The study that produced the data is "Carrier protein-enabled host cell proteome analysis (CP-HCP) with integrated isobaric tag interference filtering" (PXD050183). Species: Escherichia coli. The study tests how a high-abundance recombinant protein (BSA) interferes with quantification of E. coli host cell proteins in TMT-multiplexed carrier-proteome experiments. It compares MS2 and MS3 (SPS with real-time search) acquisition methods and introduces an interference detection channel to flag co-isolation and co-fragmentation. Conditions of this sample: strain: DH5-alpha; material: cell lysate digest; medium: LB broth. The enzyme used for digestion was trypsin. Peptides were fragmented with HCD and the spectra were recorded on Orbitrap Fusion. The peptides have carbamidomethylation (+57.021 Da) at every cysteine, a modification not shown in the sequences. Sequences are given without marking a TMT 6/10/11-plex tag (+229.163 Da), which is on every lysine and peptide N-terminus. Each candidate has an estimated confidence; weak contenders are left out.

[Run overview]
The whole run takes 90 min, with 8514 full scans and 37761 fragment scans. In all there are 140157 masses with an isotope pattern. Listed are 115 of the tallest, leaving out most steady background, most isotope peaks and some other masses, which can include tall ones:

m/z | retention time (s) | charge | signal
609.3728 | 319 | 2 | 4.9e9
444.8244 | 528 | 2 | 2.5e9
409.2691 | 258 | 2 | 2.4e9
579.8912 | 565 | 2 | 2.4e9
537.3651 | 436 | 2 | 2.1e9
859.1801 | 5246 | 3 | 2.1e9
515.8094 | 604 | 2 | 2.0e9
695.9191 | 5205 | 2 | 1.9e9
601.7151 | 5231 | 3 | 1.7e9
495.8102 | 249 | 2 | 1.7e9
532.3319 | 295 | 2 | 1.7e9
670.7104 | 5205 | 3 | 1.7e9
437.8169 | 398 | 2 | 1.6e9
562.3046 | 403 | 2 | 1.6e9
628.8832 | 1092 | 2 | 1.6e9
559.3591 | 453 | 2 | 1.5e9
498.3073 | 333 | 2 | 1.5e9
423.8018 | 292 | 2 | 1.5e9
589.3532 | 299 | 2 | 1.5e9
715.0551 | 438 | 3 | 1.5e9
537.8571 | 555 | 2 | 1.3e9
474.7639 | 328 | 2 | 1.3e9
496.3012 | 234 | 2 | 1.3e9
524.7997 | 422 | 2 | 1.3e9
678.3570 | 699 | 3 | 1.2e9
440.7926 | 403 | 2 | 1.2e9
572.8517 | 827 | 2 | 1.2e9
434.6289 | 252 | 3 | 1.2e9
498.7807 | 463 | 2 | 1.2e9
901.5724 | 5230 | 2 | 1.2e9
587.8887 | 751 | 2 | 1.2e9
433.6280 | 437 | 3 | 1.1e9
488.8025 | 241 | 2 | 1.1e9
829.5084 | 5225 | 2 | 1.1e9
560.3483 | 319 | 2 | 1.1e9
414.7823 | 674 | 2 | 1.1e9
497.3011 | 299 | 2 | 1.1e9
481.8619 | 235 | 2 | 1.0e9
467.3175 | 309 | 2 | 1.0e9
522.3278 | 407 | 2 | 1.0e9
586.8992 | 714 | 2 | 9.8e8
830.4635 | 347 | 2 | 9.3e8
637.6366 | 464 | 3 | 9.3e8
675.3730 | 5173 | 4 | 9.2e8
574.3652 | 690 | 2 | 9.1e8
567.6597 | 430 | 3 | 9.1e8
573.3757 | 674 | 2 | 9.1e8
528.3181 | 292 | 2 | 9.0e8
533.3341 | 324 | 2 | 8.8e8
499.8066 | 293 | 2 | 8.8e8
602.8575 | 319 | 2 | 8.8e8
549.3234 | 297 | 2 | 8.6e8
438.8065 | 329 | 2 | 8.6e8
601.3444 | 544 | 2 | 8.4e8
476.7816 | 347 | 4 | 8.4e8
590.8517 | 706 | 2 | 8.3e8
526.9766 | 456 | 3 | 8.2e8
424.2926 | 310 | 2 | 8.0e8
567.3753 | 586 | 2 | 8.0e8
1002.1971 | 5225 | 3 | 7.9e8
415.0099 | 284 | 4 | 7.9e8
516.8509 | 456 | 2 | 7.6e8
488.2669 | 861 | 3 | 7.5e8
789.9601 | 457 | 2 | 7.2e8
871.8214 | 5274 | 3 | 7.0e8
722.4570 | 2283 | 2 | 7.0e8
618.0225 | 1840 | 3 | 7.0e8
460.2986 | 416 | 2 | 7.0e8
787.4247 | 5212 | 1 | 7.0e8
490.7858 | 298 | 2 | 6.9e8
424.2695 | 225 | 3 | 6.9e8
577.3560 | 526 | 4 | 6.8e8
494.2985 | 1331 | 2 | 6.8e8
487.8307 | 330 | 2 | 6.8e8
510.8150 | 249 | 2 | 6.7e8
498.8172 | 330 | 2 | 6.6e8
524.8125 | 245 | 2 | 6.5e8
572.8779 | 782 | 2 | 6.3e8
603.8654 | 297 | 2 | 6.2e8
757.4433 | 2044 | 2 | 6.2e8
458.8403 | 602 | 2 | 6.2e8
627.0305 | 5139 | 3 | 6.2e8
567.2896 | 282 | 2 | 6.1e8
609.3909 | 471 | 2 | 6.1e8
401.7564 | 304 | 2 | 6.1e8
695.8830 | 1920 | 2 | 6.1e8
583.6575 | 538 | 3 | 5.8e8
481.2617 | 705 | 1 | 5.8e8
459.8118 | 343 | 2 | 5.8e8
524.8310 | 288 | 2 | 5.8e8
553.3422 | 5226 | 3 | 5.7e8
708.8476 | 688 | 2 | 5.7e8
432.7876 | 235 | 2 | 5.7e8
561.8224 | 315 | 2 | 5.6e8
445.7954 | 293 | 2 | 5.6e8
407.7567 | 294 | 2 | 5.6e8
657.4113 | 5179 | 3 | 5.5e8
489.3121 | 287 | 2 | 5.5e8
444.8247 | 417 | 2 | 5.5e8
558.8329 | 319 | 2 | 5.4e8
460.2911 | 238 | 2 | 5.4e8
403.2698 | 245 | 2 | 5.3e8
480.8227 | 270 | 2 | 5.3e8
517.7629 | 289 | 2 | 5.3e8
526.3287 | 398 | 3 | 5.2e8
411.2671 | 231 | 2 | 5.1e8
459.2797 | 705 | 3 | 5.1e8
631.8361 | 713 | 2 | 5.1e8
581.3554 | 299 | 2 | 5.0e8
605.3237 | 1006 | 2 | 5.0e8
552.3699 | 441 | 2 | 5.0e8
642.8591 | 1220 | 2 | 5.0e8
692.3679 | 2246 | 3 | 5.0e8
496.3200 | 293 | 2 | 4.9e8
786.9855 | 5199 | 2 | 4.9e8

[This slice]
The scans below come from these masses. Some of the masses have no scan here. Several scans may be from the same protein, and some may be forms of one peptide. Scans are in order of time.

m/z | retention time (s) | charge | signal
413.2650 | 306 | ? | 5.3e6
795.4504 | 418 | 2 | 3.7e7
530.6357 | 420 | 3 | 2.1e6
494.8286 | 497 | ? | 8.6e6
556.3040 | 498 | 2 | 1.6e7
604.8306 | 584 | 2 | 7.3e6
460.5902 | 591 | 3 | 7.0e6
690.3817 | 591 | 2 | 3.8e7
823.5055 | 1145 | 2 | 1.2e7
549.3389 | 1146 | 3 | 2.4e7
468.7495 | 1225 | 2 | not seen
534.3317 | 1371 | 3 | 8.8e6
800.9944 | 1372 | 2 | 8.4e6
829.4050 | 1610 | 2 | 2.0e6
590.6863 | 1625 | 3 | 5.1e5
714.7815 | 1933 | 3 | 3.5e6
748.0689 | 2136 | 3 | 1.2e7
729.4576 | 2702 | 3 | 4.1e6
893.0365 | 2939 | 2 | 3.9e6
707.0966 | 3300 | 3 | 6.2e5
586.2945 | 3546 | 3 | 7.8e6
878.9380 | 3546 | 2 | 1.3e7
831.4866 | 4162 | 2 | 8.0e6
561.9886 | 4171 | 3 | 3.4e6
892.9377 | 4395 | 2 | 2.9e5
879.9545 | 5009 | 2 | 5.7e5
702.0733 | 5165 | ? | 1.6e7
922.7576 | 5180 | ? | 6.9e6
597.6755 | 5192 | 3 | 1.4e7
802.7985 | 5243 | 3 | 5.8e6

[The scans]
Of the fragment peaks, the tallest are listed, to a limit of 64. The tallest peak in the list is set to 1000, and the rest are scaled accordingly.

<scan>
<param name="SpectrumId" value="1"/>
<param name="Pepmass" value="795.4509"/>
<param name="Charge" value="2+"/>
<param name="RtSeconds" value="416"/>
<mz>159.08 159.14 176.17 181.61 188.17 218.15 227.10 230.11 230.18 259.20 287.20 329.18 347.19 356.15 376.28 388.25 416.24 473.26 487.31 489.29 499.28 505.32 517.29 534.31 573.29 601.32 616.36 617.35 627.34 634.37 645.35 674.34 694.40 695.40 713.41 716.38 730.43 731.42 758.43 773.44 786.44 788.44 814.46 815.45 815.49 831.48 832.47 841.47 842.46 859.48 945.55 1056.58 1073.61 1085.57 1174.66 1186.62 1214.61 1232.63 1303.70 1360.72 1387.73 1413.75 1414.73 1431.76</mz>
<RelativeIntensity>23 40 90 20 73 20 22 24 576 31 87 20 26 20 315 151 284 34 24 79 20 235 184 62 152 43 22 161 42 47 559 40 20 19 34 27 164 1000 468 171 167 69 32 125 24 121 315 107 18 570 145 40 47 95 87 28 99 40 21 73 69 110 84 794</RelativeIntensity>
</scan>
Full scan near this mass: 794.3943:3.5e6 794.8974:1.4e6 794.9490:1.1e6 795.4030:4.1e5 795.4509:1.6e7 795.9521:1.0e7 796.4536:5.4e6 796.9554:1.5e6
Assigned peaks:
376.28: y(1) +K
505.32: y(2) +E
634.37: y(3) +E
731.42: y(4) +P
832.47: y(5) +T
945.55: y(6) +L
1073.61: y(7) +Q
1174.66: y(8) +T
1303.70: y(9) +E
287.20: b(1) +G
416.24: b(2) +E
517.29: b(3) +T
645.35: b(4) +Q
758.43: b(5) +L
859.48: b(6) +T
1085.57: b(8) +PE
1214.61: b(9) +E
487.31: y(2)-18
616.36: y(3)-18
713.41: y(4)-18
814.46: y(5)-18
815.45: y(5)-17
1056.58: y(7)-17
499.28: b(3)-18
627.34: b(4)-18
841.47: b(6)-18
842.46: b(6)-17
259.20: a(1)
388.25: a(2)
489.29: a(3)
617.35: a(4)
730.43: a(5)
831.48: a(6)
1186.62: a(9)
786.44: precursor-18(2+)
227.10: int(PE)
230.11: int(TQ)
356.15: int(PEE)
Candidate: GETQLTPEEK (99%)

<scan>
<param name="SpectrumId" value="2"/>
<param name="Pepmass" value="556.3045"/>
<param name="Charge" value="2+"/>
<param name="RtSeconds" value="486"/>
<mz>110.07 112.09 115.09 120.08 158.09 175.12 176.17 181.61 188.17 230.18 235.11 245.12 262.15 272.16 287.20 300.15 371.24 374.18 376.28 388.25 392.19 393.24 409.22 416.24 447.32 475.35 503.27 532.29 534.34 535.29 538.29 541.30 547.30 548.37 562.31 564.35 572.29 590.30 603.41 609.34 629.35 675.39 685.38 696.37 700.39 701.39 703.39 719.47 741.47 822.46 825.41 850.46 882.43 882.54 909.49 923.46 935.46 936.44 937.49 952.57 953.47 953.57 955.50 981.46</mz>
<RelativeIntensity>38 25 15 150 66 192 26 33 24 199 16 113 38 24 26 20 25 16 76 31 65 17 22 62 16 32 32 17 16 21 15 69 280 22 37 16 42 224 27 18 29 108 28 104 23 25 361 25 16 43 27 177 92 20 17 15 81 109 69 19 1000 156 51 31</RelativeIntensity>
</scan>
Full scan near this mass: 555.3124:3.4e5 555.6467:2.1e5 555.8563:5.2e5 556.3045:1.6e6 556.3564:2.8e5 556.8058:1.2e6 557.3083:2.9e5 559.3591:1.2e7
Assigned peaks:
175.12: y(1) +R
262.15: y(2) +S
409.22: y(3) +F
609.34: y(5) +SL
696.37: y(6) +S
825.41: y(7) +E
416.24: b(2) +GE
503.27: b(3) +S
590.30: b(4) +S
703.39: b(5) +L
850.46: b(6) +F
937.49: b(7) +S
158.09: y(1)-17
245.12: y(2)-17
392.19: y(3)-17
572.29: b(4)-18
685.38: b(5)-18
388.25: a(2)
562.31: a(4)
675.39: a(5)
822.46: a(6)
909.49: a(7)
547.30: precursor-18(2+)
235.11: int(FS)
112.09: Imm-R-17
120.08: Imm-F
Candidate: GESSLFSR (99%)

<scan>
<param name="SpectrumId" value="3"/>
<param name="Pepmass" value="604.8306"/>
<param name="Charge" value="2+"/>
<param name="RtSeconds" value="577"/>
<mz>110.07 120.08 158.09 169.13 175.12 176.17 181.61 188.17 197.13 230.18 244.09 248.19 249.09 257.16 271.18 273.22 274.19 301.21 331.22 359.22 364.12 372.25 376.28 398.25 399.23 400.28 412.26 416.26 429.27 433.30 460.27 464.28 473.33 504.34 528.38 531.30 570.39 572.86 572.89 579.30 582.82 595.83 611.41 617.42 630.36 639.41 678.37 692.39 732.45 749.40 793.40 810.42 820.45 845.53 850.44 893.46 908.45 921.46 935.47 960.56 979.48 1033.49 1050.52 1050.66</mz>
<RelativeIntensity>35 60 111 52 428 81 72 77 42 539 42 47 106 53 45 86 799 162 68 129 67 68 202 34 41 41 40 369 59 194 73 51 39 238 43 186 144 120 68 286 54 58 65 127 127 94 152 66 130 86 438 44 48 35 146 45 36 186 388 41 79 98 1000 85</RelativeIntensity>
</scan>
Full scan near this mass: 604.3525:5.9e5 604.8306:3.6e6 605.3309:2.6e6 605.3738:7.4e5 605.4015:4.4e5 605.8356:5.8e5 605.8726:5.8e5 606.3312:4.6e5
Assigned peaks:
175.12: y(1) +R
274.19: y(2) +V
630.36: y(6)
908.45: y(8) +YD
464.28: b(2) +AY
579.30: b(3) +D
692.39: b(4) +L
749.40: b(5) +G
820.45: b(6) +A
935.47: b(7) +D
158.09: y(1)-17
257.16: y(2)-17
595.83: precursor-18(2+)
244.09: int(GAD)
Candidate: AYDLGADVR (99%)

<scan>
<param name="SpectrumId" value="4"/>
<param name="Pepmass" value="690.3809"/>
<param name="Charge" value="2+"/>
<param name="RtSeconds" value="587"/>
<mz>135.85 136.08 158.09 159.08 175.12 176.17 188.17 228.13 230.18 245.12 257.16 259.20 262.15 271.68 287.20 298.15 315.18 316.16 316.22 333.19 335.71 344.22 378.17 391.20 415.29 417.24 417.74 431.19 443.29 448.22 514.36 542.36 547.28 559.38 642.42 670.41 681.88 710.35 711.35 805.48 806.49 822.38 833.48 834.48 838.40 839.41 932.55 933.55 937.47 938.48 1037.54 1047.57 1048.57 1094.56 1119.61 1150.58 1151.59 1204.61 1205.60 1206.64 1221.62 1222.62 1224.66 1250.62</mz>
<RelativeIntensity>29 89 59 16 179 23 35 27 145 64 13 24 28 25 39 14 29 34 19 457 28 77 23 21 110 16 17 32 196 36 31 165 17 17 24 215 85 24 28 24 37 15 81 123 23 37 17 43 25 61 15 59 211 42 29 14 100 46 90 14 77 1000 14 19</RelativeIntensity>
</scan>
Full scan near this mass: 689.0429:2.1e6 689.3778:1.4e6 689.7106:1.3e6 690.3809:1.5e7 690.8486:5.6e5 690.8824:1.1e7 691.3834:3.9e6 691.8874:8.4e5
Assigned peaks:
175.12: y(1) +R
262.15: y(2) +S
333.19: y(3) +A
448.22: y(4) +D
547.28: y(5) +V
710.35: y(6) +Y
838.40: y(7) +Q
937.47: y(8) +V
344.22: b(2) +GG
443.29: b(3) +V
542.36: b(4) +V
670.41: b(5) +Q
833.48: b(6) +Y
932.55: b(7) +V
1047.57: b(8) +D
158.09: y(1)-17
245.12: y(2)-17
315.18: y(3)-18
316.16: y(3)-17
431.19: y(4)-17
316.22: a(2)
415.29: a(3)
805.48: a(6)
681.88: precursor-17(2+)
159.08: int(AS)
228.13: int(VQ)
378.17: int(YVD)
391.20: int(VQY)
136.08: Imm-Y
Candidate: GGVVQYVDASR (99%)

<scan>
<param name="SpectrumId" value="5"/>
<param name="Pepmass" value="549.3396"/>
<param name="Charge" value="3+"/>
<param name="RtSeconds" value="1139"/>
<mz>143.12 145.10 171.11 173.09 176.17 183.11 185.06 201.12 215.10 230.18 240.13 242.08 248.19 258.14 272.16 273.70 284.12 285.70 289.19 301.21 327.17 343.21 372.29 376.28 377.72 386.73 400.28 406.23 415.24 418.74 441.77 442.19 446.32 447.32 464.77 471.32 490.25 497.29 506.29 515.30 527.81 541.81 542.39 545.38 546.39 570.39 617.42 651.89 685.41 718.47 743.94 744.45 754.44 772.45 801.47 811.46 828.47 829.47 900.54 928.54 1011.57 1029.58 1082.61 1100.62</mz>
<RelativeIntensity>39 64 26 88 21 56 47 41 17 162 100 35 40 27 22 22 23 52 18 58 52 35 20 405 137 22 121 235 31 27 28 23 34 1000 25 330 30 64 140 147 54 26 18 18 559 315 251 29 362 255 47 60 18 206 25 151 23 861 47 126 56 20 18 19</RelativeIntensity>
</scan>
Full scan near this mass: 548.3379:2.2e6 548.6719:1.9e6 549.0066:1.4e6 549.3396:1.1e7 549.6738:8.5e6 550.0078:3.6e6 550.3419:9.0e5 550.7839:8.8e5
Assigned peaks:
376.28: y(1) +K
447.32: y(2) +A
546.39: y(3) +V
273.70: y(3)(2+)
617.42: y(4) +A
718.47: y(5) +T
301.21: b(1) +A
400.28: b(2) +V
471.32: b(3) +A
570.39: b(4) +V
685.41: b(5) +D
772.45: b(6) +S
829.47: b(7) +G
928.54: b(8) +V
1029.58: b(9) +T
1100.62: b(10) +A
754.44: b(6)-18
811.46: b(7)-18
1011.57: b(9)-18
1082.61: b(10)-18
372.29: a(2)
542.39: a(4)
744.45: a(6)
801.47: a(7)
900.54: a(8)
143.12: int(VA-28)
145.10: int(TA-28)
171.11: int(VA)
173.09: int(TA)
183.11: int(VT-18)
201.12: int(VT)
215.10: int(VD)
Candidate: AVAVDSGVTAVAK (99%)

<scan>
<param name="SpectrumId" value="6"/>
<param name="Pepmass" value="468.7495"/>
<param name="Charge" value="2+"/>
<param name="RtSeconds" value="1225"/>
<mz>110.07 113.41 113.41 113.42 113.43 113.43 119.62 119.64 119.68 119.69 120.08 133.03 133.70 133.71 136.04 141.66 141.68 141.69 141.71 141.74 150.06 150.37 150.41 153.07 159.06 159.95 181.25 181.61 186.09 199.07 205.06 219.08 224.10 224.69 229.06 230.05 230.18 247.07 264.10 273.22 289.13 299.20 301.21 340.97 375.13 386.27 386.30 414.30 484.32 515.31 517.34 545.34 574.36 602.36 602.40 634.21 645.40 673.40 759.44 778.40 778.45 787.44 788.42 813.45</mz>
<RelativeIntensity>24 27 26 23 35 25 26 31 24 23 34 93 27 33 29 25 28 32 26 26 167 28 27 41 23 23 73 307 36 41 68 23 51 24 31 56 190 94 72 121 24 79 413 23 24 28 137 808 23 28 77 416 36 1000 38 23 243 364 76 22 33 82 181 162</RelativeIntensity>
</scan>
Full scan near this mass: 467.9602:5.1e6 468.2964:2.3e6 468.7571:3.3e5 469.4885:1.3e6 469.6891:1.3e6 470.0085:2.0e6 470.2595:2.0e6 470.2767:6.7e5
Assigned peaks:
150.06: y(1) +M
264.10: y(2) +N
301.21: b(1) +A
414.30: b(2) +L
545.34: b(3) +M
602.36: b(4) +G
673.40: b(5) +A
787.44: b(6) +N
247.07: y(2)-17
375.13: y(4)-17
273.22: a(1)
386.30: a(2)
517.34: a(3)
574.36: a(4)
645.40: a(5)
759.44: a(6)
186.09: int(AN)
Candidate: ALMGANM (98%)

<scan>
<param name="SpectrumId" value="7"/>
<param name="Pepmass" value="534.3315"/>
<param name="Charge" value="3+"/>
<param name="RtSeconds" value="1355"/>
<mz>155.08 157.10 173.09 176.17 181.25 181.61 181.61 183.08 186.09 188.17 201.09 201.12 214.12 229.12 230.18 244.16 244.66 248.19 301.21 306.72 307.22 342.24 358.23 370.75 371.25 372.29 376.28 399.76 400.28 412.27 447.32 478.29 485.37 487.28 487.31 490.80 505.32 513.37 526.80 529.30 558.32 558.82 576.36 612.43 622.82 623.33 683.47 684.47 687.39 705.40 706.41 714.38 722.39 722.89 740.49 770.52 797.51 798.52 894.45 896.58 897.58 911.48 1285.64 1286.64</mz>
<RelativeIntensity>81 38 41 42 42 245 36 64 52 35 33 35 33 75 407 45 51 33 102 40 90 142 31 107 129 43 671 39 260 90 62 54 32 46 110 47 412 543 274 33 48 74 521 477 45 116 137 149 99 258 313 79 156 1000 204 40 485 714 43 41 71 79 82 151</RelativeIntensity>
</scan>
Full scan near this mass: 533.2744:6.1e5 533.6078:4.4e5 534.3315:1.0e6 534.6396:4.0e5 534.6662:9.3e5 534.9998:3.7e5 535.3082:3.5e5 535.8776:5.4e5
Assigned peaks:
376.28: y(1) +K
505.32: y(2) +E
576.36: y(3) +A
705.40: y(4) +E
301.21: b(1) +A
400.28: b(2) +V
513.37: b(3) +L
612.43: b(4) +V
683.47: b(5) +A
740.49: b(6) +G
797.51: b(7) +G
896.58: b(8) +V
487.31: y(2)-18
244.16: y(2)-18(2+)
687.39: y(4)-18
372.29: a(2)
485.37: a(3)
157.10: int(GV)
Candidate: AVLVAGGVEAEK (99%)

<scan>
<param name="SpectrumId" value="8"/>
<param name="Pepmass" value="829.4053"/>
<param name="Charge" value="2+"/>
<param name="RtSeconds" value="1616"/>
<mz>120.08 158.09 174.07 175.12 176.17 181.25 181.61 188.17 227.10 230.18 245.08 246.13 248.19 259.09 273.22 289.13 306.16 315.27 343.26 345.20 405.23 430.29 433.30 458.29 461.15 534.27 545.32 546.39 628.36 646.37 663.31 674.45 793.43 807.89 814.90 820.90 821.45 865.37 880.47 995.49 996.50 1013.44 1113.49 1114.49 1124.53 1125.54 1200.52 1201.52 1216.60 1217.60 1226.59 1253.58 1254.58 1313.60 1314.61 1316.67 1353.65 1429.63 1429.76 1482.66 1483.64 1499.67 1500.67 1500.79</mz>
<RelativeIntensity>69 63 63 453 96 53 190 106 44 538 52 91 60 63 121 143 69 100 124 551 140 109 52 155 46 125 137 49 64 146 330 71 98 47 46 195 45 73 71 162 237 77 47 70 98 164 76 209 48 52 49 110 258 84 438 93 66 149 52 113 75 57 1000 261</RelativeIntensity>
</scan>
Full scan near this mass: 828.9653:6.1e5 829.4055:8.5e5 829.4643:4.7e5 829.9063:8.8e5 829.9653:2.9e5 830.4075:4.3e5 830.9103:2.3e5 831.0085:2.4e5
Assigned peaks:
175.12: y(1) +R
306.16: y(2) +M
405.23: y(3) +V
534.27: y(4) +E
663.31: y(5) +E
865.37: y(7) +SD
1113.49: y(9) +TF
1200.52: y(10) +S
1313.60: y(11) +L
345.20: b(1) +D
458.29: b(2) +L
545.32: b(3) +S
646.37: b(4) +T
793.43: b(5) +F
880.47: b(6) +S
995.49: b(7) +D
1124.53: b(8) +E
1253.58: b(9) +E
158.09: y(1)-17
289.13: y(2)-17
628.36: b(4)-18
430.29: a(2)
820.90: precursor-17(2+)
461.15: int(SDEE)
120.08: Imm-F
Candidate: DLSTFSDEEVMR (99%)

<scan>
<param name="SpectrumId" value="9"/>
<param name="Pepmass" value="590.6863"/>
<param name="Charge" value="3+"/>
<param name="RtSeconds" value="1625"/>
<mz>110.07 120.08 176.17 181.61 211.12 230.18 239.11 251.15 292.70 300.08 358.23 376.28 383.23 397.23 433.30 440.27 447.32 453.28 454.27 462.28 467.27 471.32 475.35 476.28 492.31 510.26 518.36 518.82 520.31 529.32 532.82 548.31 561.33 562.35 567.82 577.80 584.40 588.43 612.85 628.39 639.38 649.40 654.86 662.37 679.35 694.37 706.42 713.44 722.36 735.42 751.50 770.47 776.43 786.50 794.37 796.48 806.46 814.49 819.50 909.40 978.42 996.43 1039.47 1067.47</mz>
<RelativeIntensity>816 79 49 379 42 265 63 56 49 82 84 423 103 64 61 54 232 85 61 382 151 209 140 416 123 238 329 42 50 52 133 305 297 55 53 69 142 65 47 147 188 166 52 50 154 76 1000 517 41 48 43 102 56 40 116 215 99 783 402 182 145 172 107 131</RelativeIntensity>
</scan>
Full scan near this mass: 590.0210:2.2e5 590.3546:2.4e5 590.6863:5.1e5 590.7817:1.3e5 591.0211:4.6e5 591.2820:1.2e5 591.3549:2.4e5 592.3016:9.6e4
Assigned peaks:
376.28: y(1) +K
447.32: y(2) +A
518.36: y(3) +A
649.40: y(4) +M
706.42: y(5) +G
819.50: y(6) +L
358.23: b(1) +Q
471.32: b(2) +I
584.40: b(3) +L
713.44: b(4) +E
814.49: b(5) +T
476.28: b(6)(2+) +H
532.82: b(7)(2+) +L
561.33: b(8)(2+) +G
662.37: b(10)(2+) +MA
796.48: b(5)-18
467.27: b(6)-18(2+)
786.50: a(5)
239.11: int(TH)
251.15: int(HL)
110.07: Imm-H
Candidate: QILETHLGMAAK (99%)

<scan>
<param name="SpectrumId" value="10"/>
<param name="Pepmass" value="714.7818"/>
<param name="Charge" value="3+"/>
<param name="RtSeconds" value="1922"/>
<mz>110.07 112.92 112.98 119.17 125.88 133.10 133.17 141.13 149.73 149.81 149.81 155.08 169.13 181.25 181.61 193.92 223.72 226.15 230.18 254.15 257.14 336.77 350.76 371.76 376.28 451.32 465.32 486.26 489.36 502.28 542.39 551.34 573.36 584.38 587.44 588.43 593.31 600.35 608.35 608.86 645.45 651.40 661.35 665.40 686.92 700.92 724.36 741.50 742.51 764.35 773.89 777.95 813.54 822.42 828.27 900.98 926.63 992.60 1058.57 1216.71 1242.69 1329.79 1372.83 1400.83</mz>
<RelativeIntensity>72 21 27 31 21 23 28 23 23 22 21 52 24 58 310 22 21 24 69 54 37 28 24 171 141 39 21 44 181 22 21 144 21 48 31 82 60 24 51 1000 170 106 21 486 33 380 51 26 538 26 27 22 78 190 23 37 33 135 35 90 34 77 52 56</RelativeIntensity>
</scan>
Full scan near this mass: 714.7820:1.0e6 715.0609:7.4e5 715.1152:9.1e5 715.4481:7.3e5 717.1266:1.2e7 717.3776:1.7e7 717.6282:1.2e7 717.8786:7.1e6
Assigned peaks:
376.28: y(1) +K
489.36: y(2) +L
588.43: y(3) +V
645.45: y(4) +G
742.51: y(5) +P
371.76: y(5)(2+)
813.54: y(6) +A
926.63: y(7) +L
587.44: b(1) +K
350.76: b(2)(2+) +I
465.32: b(4)(2+) +TQ
551.34: b(6)(2+) +GD
1216.71: b(7) +D
608.86: b(7)(2+)
1329.79: b(8) +L
665.40: b(8)(2+)
1400.83: b(9) +A
700.92: b(9)(2+)
777.95: b(11)(2+) +PG
600.35: b(7)-17(2+)
1372.83: a(9)
Candidate: KITQGDDLAPGVLK (99%)

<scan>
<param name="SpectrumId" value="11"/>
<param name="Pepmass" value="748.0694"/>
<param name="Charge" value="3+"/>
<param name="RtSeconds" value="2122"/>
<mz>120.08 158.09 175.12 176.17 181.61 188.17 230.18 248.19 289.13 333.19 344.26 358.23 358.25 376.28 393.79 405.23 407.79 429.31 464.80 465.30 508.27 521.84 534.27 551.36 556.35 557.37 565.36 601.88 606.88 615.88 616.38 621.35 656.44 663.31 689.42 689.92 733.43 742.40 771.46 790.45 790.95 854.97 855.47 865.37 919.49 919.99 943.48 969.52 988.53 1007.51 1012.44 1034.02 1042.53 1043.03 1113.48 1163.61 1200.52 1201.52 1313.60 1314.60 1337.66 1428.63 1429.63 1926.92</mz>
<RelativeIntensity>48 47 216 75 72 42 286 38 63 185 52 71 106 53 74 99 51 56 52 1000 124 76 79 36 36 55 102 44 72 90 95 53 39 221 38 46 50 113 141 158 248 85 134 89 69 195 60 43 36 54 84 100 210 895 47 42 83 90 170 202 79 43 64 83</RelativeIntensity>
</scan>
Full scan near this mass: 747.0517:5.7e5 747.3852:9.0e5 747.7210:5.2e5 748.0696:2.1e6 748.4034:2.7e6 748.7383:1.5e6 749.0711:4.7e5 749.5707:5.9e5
Against scan 8, the neutral mass is about 584.39 Da heavier. Recurring here: scan 8's y(1), y(3), y(4), y(5), y(7), y(9), y(10) and y(11).
Assigned peaks:
175.12: y(1) +R
405.23: y(3) +VM
534.27: y(4) +E
663.31: y(5) +E
865.37: y(7) +SD
1012.44: y(8) +F
1113.48: y(9) +T
1200.52: y(10) +S
1313.60: y(11) +L
1428.63: y(12) +D
358.23: b(1) +Q
358.25: b(2)(2+) +K
407.79: b(3)(2+) +V
465.30: b(4)(2+) +D
521.84: b(5)(2+) +L
565.36: b(6)(2+) +S
615.88: b(7)(2+) +T
689.42: b(8)(2+) +F
790.45: b(10)(2+) +SD
854.97: b(11)(2+) +E
919.49: b(12)(2+) +E
158.09: y(1)-17
289.13: y(2)-17
556.35: b(6)-18(2+)
606.88: b(7)-18(2+)
742.40: precursor-17(3+)
120.08: Imm-F
616.38: b(7)(2+)+i
689.92: b(8)(2+)+i
790.95: b(10)(2+)+i
855.47: b(11)(2+)+i
1201.52: y(10)+i
1314.60: y(11)+i
1429.63: y(12)+i
Candidate: QKVDLSTFSDEEVMR (99%)

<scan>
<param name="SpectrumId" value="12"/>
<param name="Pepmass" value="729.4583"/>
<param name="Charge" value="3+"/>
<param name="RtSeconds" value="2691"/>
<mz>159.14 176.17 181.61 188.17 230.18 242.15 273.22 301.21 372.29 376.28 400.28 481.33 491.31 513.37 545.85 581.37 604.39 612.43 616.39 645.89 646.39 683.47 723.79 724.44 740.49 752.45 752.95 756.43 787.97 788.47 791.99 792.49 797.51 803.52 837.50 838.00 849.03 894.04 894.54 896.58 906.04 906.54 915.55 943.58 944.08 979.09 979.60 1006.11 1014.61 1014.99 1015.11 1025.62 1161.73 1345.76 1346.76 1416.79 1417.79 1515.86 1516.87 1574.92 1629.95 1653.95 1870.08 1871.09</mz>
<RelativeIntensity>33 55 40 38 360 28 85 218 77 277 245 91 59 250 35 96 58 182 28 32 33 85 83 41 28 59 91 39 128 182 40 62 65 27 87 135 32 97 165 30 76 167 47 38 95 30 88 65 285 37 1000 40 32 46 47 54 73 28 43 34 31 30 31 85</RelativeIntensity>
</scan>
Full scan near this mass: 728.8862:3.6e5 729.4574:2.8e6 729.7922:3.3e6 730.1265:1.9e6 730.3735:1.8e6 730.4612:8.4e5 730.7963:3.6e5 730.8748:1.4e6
Relative to scan 7, this peptide measures about 585.38 Da heavier. The peaks in common include that scan's b(2), b(3), b(4), b(5), b(6), b(7), b(8) and y(1). Moved by the same mass: scan 7's y(3) to 1161.73 (y(6) here).
Assigned peaks:
376.28: y(1) +K
491.31: y(2) +D
604.39: y(3) +L
481.33: y(4)(2+) +K
545.85: y(5)(2+) +E
1161.73: y(6) +A
581.37: y(6)(2+)
645.89: y(7)(2+) +E
752.45: y(10)(2+) +GGV
1574.92: y(11) +A
787.97: y(11)(2+)
837.50: y(12)(2+) +V
894.04: y(13)(2+) +L
943.58: y(14)(2+) +V
301.21: b(1) +A
400.28: b(2) +V
513.37: b(3) +L
612.43: b(4) +V
683.47: b(5) +A
740.49: b(6) +G
797.51: b(7) +G
896.58: b(8) +V
1025.62: b(9) +E
791.99: b(12)(2+) +AEK
906.04: b(14)(2+) +LD
273.22: a(1)
372.29: a(2)
723.79: precursor-17(3+)
646.39: y(7)(2+)+i
752.95: y(10)(2+)+i
788.47: y(11)(2+)+i
792.49: b(12)(2+)+i
838.00: y(12)(2+)+i
894.54: y(13)(2+)+i
Candidate: AVLVAGGVEAEKLDK (99%)

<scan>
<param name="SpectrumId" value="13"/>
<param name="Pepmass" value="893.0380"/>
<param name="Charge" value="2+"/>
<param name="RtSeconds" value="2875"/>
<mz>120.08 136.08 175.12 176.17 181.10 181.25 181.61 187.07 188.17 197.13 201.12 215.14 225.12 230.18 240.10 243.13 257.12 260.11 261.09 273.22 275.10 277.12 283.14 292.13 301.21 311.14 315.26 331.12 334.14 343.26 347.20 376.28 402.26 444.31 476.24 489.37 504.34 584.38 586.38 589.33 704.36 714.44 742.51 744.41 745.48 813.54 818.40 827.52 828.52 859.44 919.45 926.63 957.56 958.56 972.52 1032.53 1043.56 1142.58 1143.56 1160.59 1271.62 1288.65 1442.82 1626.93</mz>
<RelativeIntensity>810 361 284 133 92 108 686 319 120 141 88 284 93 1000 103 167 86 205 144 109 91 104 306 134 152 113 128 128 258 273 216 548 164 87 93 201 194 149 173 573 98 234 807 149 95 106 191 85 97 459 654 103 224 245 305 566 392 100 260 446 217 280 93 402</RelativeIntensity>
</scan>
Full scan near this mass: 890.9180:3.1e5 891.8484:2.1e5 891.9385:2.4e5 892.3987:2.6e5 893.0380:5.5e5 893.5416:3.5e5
Against scan 10, the neutral mass is about 357.26 Da lighter. Shared peaks include scan 10's y(1), y(2), y(5), y(6) and y(7). Moved by the same mass: that scan's b(7) to 859.44 (b(6) here), b(8) to 972.52 (b(7) here), b(9) to 1043.56 (b(8) here).
Assigned peaks:
376.28: y(1) +K
489.37: y(2) +L
742.51: y(5) +PGV
813.54: y(6) +A
926.63: y(7) +L
1442.82: y(12)
343.26: b(1) +I
444.31: b(2) +T
744.41: b(5) +QGD
859.44: b(6) +D
972.52: b(7) +L
1043.56: b(8) +A
315.26: a(1)
Candidate: ITQGDDLAPGVLK (99%)

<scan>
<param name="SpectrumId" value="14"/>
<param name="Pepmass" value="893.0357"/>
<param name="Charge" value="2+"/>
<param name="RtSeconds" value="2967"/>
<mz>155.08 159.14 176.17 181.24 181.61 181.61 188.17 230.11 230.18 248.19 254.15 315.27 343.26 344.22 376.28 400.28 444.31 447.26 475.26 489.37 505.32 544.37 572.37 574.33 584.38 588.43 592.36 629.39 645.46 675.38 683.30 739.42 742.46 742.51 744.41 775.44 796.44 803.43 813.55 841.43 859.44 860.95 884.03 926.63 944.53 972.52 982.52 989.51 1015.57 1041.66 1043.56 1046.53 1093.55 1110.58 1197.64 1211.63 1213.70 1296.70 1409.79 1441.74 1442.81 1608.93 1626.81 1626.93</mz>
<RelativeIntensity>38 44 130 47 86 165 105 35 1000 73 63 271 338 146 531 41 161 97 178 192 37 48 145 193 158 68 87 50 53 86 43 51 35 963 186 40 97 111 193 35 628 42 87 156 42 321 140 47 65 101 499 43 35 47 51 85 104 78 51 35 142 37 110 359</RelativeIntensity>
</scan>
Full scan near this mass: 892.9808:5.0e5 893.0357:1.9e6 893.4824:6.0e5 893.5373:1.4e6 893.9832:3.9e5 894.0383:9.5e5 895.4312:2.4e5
The same precursor as scan 13, but 2 min later. The peaks in common include scan 13's b(7), b(8), y(1), y(2), y(5), y(6), y(7) and y(12).
Assigned peaks:
376.28: y(1) +K
489.37: y(2) +L
588.43: y(3) +V
645.46: y(4) +G
742.51: y(5) +P
813.55: y(6) +A
926.63: y(7) +L
1041.66: y(8) +D
1213.70: y(10) +GD
1442.81: y(12) +TQ
343.26: b(1) +I
444.31: b(2) +T
572.37: b(3) +Q
629.39: b(4) +G
744.41: b(5) +D
859.44: b(6) +D
972.52: b(7) +L
1043.56: b(8) +A
1197.64: b(10) +PG
1296.70: b(11) +V
1409.79: b(12) +L
841.43: b(6)-18
315.27: a(1)
544.37: a(3)
944.53: a(7)
1015.57: a(8)
884.03: precursor-18(2+)
155.08: int(PG)
230.11: int(TQ)
254.15: int(PGV)
Candidate: ITQGDDLAPGVLK (99%)

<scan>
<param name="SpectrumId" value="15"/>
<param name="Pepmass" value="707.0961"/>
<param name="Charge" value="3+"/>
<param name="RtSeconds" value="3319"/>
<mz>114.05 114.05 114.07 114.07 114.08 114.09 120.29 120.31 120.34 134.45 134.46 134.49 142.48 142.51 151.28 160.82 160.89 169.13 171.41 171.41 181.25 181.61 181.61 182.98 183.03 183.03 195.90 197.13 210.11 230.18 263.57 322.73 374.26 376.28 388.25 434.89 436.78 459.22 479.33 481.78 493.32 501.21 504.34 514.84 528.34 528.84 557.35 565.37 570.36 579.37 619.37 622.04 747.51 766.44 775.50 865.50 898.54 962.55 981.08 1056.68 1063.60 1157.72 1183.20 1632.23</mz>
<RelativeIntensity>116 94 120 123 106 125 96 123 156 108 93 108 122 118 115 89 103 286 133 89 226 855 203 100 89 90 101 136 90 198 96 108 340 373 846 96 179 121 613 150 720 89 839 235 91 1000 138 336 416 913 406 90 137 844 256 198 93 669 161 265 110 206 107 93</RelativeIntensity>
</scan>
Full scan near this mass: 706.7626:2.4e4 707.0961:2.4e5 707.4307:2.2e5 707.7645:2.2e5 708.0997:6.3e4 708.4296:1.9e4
Assigned peaks:
376.28: y(1) +K
504.34: y(3) +GA
619.37: y(4) +D
766.44: y(5) +F
865.50: y(6) +V
962.55: y(7) +P
481.78: y(7)(2+)
1063.60: y(8) +T
322.73: b(2)(2+) +KG
775.50: b(3) +M
388.25: b(3)(2+)
436.78: b(4)(2+) +P
493.32: b(5)(2+) +I
1056.68: b(6) +A
528.84: b(6)(2+)
1157.72: b(7) +T
579.37: b(7)(2+)
570.36: b(7)-18(2+)
747.51: a(3)
Candidate: KGMPIATPVFDGAK (99%)

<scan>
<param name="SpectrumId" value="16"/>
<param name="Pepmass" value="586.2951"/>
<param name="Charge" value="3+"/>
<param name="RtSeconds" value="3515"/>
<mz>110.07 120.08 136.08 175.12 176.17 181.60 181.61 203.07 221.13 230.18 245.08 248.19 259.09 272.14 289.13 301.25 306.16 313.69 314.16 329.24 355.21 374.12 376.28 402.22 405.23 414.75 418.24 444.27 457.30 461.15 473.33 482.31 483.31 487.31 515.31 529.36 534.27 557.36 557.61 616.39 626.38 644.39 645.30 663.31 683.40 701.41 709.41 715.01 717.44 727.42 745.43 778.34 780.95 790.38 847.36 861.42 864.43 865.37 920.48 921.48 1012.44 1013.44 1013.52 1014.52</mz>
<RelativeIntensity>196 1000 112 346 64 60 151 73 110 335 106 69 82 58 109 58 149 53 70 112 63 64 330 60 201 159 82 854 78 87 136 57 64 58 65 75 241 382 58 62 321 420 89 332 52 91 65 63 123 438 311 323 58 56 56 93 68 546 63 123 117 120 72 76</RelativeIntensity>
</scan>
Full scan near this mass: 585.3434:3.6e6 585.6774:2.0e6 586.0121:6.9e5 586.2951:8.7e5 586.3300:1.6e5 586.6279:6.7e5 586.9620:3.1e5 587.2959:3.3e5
Against scan 8, this peptide measures about 99.07 Da heavier. Shared peaks include that scan's y(1), y(2), y(3), y(4), y(5) and y(7). Shifted by that mass: scan 8's b(3) to 644.39 (b(4) here), b(4) to 745.43 (b(5) here).
Assigned peaks:
175.12: y(1) +R
306.16: y(2) +M
405.23: y(3) +V
534.27: y(4) +E
663.31: y(5) +E
778.34: y(6) +D
865.37: y(7) +S
1012.44: y(8) +F
644.39: b(4)
745.43: b(5) +T
289.13: y(2)-17
645.30: y(5)-18
847.36: y(7)-18
626.38: b(4)-18
727.42: b(5)-18
203.07: int(SD)
245.08: int(DE)
259.09: int(EE)
374.12: int(DEE)
461.15: int(SDEE)
120.08: Imm-F
1013.44: y(8)+i
Candidate: VDLSTFSDEEVMR (99%)

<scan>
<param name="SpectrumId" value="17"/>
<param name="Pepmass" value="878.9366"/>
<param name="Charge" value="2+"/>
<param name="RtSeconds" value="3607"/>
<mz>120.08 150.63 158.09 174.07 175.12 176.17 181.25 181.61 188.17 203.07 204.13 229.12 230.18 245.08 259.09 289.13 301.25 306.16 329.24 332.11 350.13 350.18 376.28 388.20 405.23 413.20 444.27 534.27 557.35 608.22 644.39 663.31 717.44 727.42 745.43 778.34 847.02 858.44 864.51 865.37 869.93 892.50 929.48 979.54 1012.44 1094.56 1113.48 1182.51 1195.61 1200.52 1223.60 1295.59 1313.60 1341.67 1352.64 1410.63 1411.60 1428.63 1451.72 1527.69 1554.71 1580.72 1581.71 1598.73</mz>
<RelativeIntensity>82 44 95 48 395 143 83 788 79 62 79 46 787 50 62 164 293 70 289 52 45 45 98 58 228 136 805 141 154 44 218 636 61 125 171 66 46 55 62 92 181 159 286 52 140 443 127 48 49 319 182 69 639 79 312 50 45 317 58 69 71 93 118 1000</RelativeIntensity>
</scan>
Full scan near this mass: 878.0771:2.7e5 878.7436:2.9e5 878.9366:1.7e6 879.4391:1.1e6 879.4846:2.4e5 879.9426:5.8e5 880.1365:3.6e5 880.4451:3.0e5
Same neutral mass as scan 16, in a different charge state, but 2 min later. Recurring here: scan 16's y(1), y(2), y(3), y(4), y(5), y(6), y(7) and y(8).
Assigned peaks:
175.12: y(1) +R
306.16: y(2) +M
405.23: y(3) +V
534.27: y(4) +E
663.31: y(5) +E
778.34: y(6) +D
865.37: y(7) +S
1012.44: y(8) +F
1113.48: y(9) +T
1200.52: y(10) +S
1313.60: y(11) +L
1428.63: y(12) +D
329.24: b(1) +V
444.27: b(2) +D
557.35: b(3) +L
644.39: b(4) +S
745.43: b(5) +T
892.50: b(6) +F
979.54: b(7) +S
1094.56: b(8) +D
1223.60: b(9) +E
1352.64: b(10) +E
1451.72: b(11) +V
158.09: y(1)-17
289.13: y(2)-17
388.20: y(3)-17
1182.51: y(10)-18
1295.59: y(11)-18
1410.63: y(12)-18
1411.60: y(12)-17
727.42: b(5)-18
301.25: a(1)
1195.61: a(9)
869.93: precursor-18(2+)
203.07: int(SD)
229.12: int(DL)
245.08: int(DE)
259.09: int(EE)
332.11: int(SDE)
350.13: int(FSD)
120.08: Imm-F
Candidate: VDLSTFSDEEVMR (99%)

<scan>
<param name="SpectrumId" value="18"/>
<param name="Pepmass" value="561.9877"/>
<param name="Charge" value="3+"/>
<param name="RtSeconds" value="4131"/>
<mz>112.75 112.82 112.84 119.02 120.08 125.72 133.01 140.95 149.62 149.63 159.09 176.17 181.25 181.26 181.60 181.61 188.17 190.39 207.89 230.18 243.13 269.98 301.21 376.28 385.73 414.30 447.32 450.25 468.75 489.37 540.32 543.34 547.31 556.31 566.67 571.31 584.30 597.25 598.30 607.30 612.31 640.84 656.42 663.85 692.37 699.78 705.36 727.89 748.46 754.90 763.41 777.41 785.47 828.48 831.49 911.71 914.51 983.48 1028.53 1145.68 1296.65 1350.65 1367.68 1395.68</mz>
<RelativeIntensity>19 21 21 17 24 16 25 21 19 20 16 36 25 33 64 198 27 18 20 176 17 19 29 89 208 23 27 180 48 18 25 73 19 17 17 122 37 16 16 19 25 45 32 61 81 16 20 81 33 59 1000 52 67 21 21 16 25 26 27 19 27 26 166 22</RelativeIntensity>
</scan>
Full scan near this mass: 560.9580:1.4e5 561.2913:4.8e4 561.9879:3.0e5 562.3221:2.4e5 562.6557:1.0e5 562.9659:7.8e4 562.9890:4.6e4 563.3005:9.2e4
Assigned peaks:
376.28: y(1) +K
489.37: y(2) +L
748.46: y(4) +MQ
450.25: y(5)(2+) +E[Cation:Na]
1028.53: y(6) +E
571.31: y(7)(2+) +I
692.37: y(9)(2+) +LE
301.21: b(1) +A
414.30: b(2) +L
543.34: b(3) +E
656.42: b(4) +I
785.47: b(5) +E
556.31: precursor-17(3+)
Candidate: ALEIEEMQLK plus a sodium ion in place of a proton (+21.982 Da), site not determined (90%)

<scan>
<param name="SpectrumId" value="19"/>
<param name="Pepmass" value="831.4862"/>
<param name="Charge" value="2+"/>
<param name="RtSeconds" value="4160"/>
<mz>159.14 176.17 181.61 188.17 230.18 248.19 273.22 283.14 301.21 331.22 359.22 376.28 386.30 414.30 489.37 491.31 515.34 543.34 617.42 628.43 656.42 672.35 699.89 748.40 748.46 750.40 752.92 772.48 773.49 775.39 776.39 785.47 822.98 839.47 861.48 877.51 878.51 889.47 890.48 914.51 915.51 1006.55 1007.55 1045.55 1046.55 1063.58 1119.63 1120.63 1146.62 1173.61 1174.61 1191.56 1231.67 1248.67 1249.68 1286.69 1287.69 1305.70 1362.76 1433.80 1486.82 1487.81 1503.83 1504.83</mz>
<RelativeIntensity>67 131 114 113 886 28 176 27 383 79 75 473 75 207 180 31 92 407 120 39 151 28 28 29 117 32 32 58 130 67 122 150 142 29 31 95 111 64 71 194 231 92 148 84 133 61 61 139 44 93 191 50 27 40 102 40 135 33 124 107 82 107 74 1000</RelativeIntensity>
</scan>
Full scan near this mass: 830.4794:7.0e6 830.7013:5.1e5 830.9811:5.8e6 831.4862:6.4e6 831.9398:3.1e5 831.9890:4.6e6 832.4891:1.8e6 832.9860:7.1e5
Relative to scan 18, the neutral mass is about 21.98 Da lighter. The peaks in common include that scan's b(1), b(2), b(3), b(4), b(5), y(1), y(2) and y(4). Shifted by that mass: that scan's y(6) to 1006.55.
Assigned peaks:
376.28: y(1) +K
489.37: y(2) +L
617.42: y(3) +Q
748.46: y(4) +M
877.51: y(5) +E
1006.55: y(6) +E
1119.63: y(7) +I
1248.67: y(8) +E
301.21: b(1) +A
414.30: b(2) +L
543.34: b(3) +E
656.42: b(4) +I
785.47: b(5) +E
914.51: b(6) +E
1045.55: b(7) +M
1173.61: b(8) +Q
1286.69: b(9) +L
1231.67: y(8)-17
273.22: a(1)
386.30: a(2)
515.34: a(3)
628.43: a(4)
822.98: precursor-17(2+)
Candidate: ALEIEEMQLK (99%)

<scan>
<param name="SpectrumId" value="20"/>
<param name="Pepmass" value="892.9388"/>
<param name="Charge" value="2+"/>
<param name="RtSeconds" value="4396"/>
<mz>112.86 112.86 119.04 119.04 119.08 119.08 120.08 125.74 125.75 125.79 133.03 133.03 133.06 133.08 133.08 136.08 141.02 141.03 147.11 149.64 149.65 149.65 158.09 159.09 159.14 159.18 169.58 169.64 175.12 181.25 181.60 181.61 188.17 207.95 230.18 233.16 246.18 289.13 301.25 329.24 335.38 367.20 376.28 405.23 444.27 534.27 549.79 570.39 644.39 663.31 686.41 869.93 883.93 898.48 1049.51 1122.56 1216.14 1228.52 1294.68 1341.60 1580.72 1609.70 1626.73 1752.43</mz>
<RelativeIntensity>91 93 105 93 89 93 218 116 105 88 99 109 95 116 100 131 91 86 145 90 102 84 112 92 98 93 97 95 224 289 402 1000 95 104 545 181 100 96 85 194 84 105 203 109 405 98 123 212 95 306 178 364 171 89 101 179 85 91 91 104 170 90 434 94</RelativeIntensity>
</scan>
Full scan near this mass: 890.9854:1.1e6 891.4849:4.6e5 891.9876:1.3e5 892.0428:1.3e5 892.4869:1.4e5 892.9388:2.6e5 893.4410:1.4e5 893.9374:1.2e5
Assigned peaks:
175.12: y(1) +R
405.23: y(3) +VM
534.27: y(4) +E
663.31: y(5) +E
1228.52: y(10)
1341.60: y(11) +L
329.24: b(1) +V
444.27: b(2) +D
644.39: b(4) +LS
1122.56: b(8)
158.09: y(1)-17
289.13: y(2)-17
301.25: a(1)
883.93: precursor-18(2+)
120.08: Imm-F
Candidate: VDLSTFS[Formyl]DEEVMR (50%) / VDLST[Formyl]FSDEEVMR (35%)
The doubt is over which residue is modified.

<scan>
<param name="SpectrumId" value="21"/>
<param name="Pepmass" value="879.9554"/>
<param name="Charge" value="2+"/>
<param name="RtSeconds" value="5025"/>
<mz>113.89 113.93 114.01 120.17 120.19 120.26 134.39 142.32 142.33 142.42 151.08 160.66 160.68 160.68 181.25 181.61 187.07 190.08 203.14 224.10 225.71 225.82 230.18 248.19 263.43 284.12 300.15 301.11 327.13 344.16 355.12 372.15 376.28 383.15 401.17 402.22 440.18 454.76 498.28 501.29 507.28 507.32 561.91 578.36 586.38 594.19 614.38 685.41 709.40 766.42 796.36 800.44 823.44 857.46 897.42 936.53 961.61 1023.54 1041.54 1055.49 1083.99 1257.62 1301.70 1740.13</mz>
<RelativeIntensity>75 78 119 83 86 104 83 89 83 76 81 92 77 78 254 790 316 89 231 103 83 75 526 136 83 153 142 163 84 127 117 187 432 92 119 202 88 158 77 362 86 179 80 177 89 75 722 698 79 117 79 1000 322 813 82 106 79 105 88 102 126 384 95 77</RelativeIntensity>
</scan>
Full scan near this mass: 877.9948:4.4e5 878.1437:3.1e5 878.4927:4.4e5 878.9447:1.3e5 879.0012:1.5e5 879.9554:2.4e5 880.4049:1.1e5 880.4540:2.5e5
Assigned peaks:
203.14: y(2) +LA
402.22: b(2) +GD
501.29: b(3) +V
614.38: b(4) +L
685.41: b(5) +A
800.44: b(6) +D
857.46: b(7) +G
1041.54: b(9) +PS
1257.62: b(11) +TD
1023.54: b(9)-18
586.38: a(4)
300.15: int(LAD)
401.17: int(PSTD)
Candidate: GDVLADGPSTDLGELA (99%)

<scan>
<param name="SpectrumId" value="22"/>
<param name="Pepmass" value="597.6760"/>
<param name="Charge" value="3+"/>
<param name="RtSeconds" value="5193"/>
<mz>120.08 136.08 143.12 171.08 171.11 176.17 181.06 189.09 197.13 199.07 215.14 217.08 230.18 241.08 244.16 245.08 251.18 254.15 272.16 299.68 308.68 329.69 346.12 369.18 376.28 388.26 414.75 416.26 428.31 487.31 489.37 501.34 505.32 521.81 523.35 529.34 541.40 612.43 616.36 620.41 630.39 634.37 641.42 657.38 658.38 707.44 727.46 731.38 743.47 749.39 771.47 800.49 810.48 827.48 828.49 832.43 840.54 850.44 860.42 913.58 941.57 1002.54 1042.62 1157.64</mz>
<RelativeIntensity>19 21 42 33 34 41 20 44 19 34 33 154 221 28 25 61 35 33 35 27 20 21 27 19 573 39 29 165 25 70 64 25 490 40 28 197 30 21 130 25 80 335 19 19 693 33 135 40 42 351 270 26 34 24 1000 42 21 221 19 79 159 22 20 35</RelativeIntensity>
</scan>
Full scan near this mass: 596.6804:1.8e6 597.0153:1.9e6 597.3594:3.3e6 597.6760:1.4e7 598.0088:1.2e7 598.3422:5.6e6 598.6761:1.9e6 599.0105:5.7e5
Assigned peaks:
376.28: y(1) +K
505.32: y(2) +E
634.37: y(3) +E
749.39: y(4) +D
850.44: y(5) +T
416.26: b(1) +W
529.34: b(2) +L
658.38: b(3) +E
771.47: b(4) +L
828.49: b(5) +G
941.57: b(6) +L
1042.62: b(7) +T
1157.64: b(8) +D
487.31: y(2)-18
244.16: y(2)-18(2+)
616.36: y(3)-18
308.68: y(3)-18(2+)
731.38: y(4)-18
832.43: y(5)-18
1002.54: y(7)-18
810.48: b(5)-18
388.26: a(1)
501.34: a(2)
630.39: a(3)
743.47: a(4)
800.49: a(5)
913.58: a(6)
143.12: int(LG-28)
171.11: int(LG)
189.09: int(TD-28)
197.13: int(LT-18)
199.07: int(TD-18)
215.14: int(LT)
217.08: int(TD)
245.08: int(DE)
254.15: int(GLT-18)
272.16: int(GLT)
346.12: int(TDE)
Candidate: WLELGLTDEEK (99%)

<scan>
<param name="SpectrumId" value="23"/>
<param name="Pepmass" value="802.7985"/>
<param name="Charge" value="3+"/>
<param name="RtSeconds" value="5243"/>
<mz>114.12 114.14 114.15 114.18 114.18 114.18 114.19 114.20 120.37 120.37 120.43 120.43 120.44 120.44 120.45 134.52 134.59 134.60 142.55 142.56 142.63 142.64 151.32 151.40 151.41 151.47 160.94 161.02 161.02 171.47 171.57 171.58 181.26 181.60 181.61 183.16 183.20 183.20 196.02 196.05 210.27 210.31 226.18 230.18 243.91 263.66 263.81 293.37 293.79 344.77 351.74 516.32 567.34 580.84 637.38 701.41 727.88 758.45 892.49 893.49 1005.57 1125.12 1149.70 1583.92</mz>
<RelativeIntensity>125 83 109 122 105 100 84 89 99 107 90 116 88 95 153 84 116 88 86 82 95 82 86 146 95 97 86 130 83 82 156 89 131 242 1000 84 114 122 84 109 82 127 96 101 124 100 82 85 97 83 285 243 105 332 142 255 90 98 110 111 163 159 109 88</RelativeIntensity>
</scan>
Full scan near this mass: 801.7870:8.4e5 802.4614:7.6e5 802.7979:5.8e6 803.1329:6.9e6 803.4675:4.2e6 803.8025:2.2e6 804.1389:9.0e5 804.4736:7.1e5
Assigned peaks:
892.49: y(8)
1005.57: y(9) +I
351.74: b(2)(2+) +KD
516.32: b(5)(2+) +LSE
580.84: b(6)(2+) +E
637.38: b(7)(2+) +L
701.41: b(8)(2+) +Q
893.49: y(8)+i
Candidate: KDLSEELQILEAGLFSR (90%)

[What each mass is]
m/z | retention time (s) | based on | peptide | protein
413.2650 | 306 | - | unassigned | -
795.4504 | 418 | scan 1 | GETQLTPEEK | rpoB
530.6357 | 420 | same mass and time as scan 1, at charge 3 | GETQLTPEEK | rpoB
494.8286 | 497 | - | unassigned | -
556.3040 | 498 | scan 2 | GESSLFSR | rpoB
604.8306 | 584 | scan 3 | AYDLGADVR | rpoB
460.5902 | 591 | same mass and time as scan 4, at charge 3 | GGVVQYVDASR | rpoB
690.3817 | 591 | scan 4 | GGVVQYVDASR | rpoB
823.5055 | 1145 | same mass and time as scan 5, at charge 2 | AVAVDSGVTAVAK | rpoB
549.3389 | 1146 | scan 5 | AVAVDSGVTAVAK | rpoB
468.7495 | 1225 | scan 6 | ALMGANM | rpoB
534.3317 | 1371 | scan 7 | AVLVAGGVEAEK | rpoB
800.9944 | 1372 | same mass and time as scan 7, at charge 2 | AVLVAGGVEAEK | rpoB
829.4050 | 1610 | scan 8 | DLSTFSDEEVMR | rpoB
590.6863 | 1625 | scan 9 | QILETHLGMAAK | rpoB
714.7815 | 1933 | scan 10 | KITQGDDLAPGVLK | rpoB
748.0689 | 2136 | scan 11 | QKVDLSTFSDEEVMR | rpoB
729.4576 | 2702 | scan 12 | AVLVAGGVEAEKLDK | rpoB
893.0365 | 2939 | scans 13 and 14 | ITQGDDLAPGVLK | rpoB
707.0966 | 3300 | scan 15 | KGMPIATPVFDGAK | rpoB
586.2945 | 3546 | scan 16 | VDLSTFSDEEVMR | rpoB
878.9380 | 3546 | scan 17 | VDLSTFSDEEVMR | rpoB
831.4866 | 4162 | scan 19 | ALEIEEMQLK | rpoB
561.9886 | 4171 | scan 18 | ALEIEEMQLK and a sodium ion in place of a proton (+21.982 Da), position not fixed by the fragments | rpoB
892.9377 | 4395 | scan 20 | VDLSTFS[Formyl]DEEVMR (site uncertain) | rpoB
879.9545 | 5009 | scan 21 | GDVLADGPSTDLGELA | rpoB
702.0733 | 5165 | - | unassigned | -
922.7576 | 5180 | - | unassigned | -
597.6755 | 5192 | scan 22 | WLELGLTDEEK | rpoB
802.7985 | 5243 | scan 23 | KDLSEELQILEAGLFSR | rpoB

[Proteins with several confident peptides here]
- Scans 1, 2, 3, 4, 5, 6, 7, 8, 9, 10, 11, 12, 13, 14, 15, 16, 17, 18, 19, 20, 21, 22 and 23: 19 peptides of DNA-directed RNA polymerase subunit beta (rpoB, P0A8V4). These scans cover residues 640-647, 679-685, 707-719, 721-731, 780-795, 891-900, 945-954, 958-974, 977-991, 997-1007, 1035-1048, 1111-1122, 1148-1171 and 1178-1191 of its 1342 residues.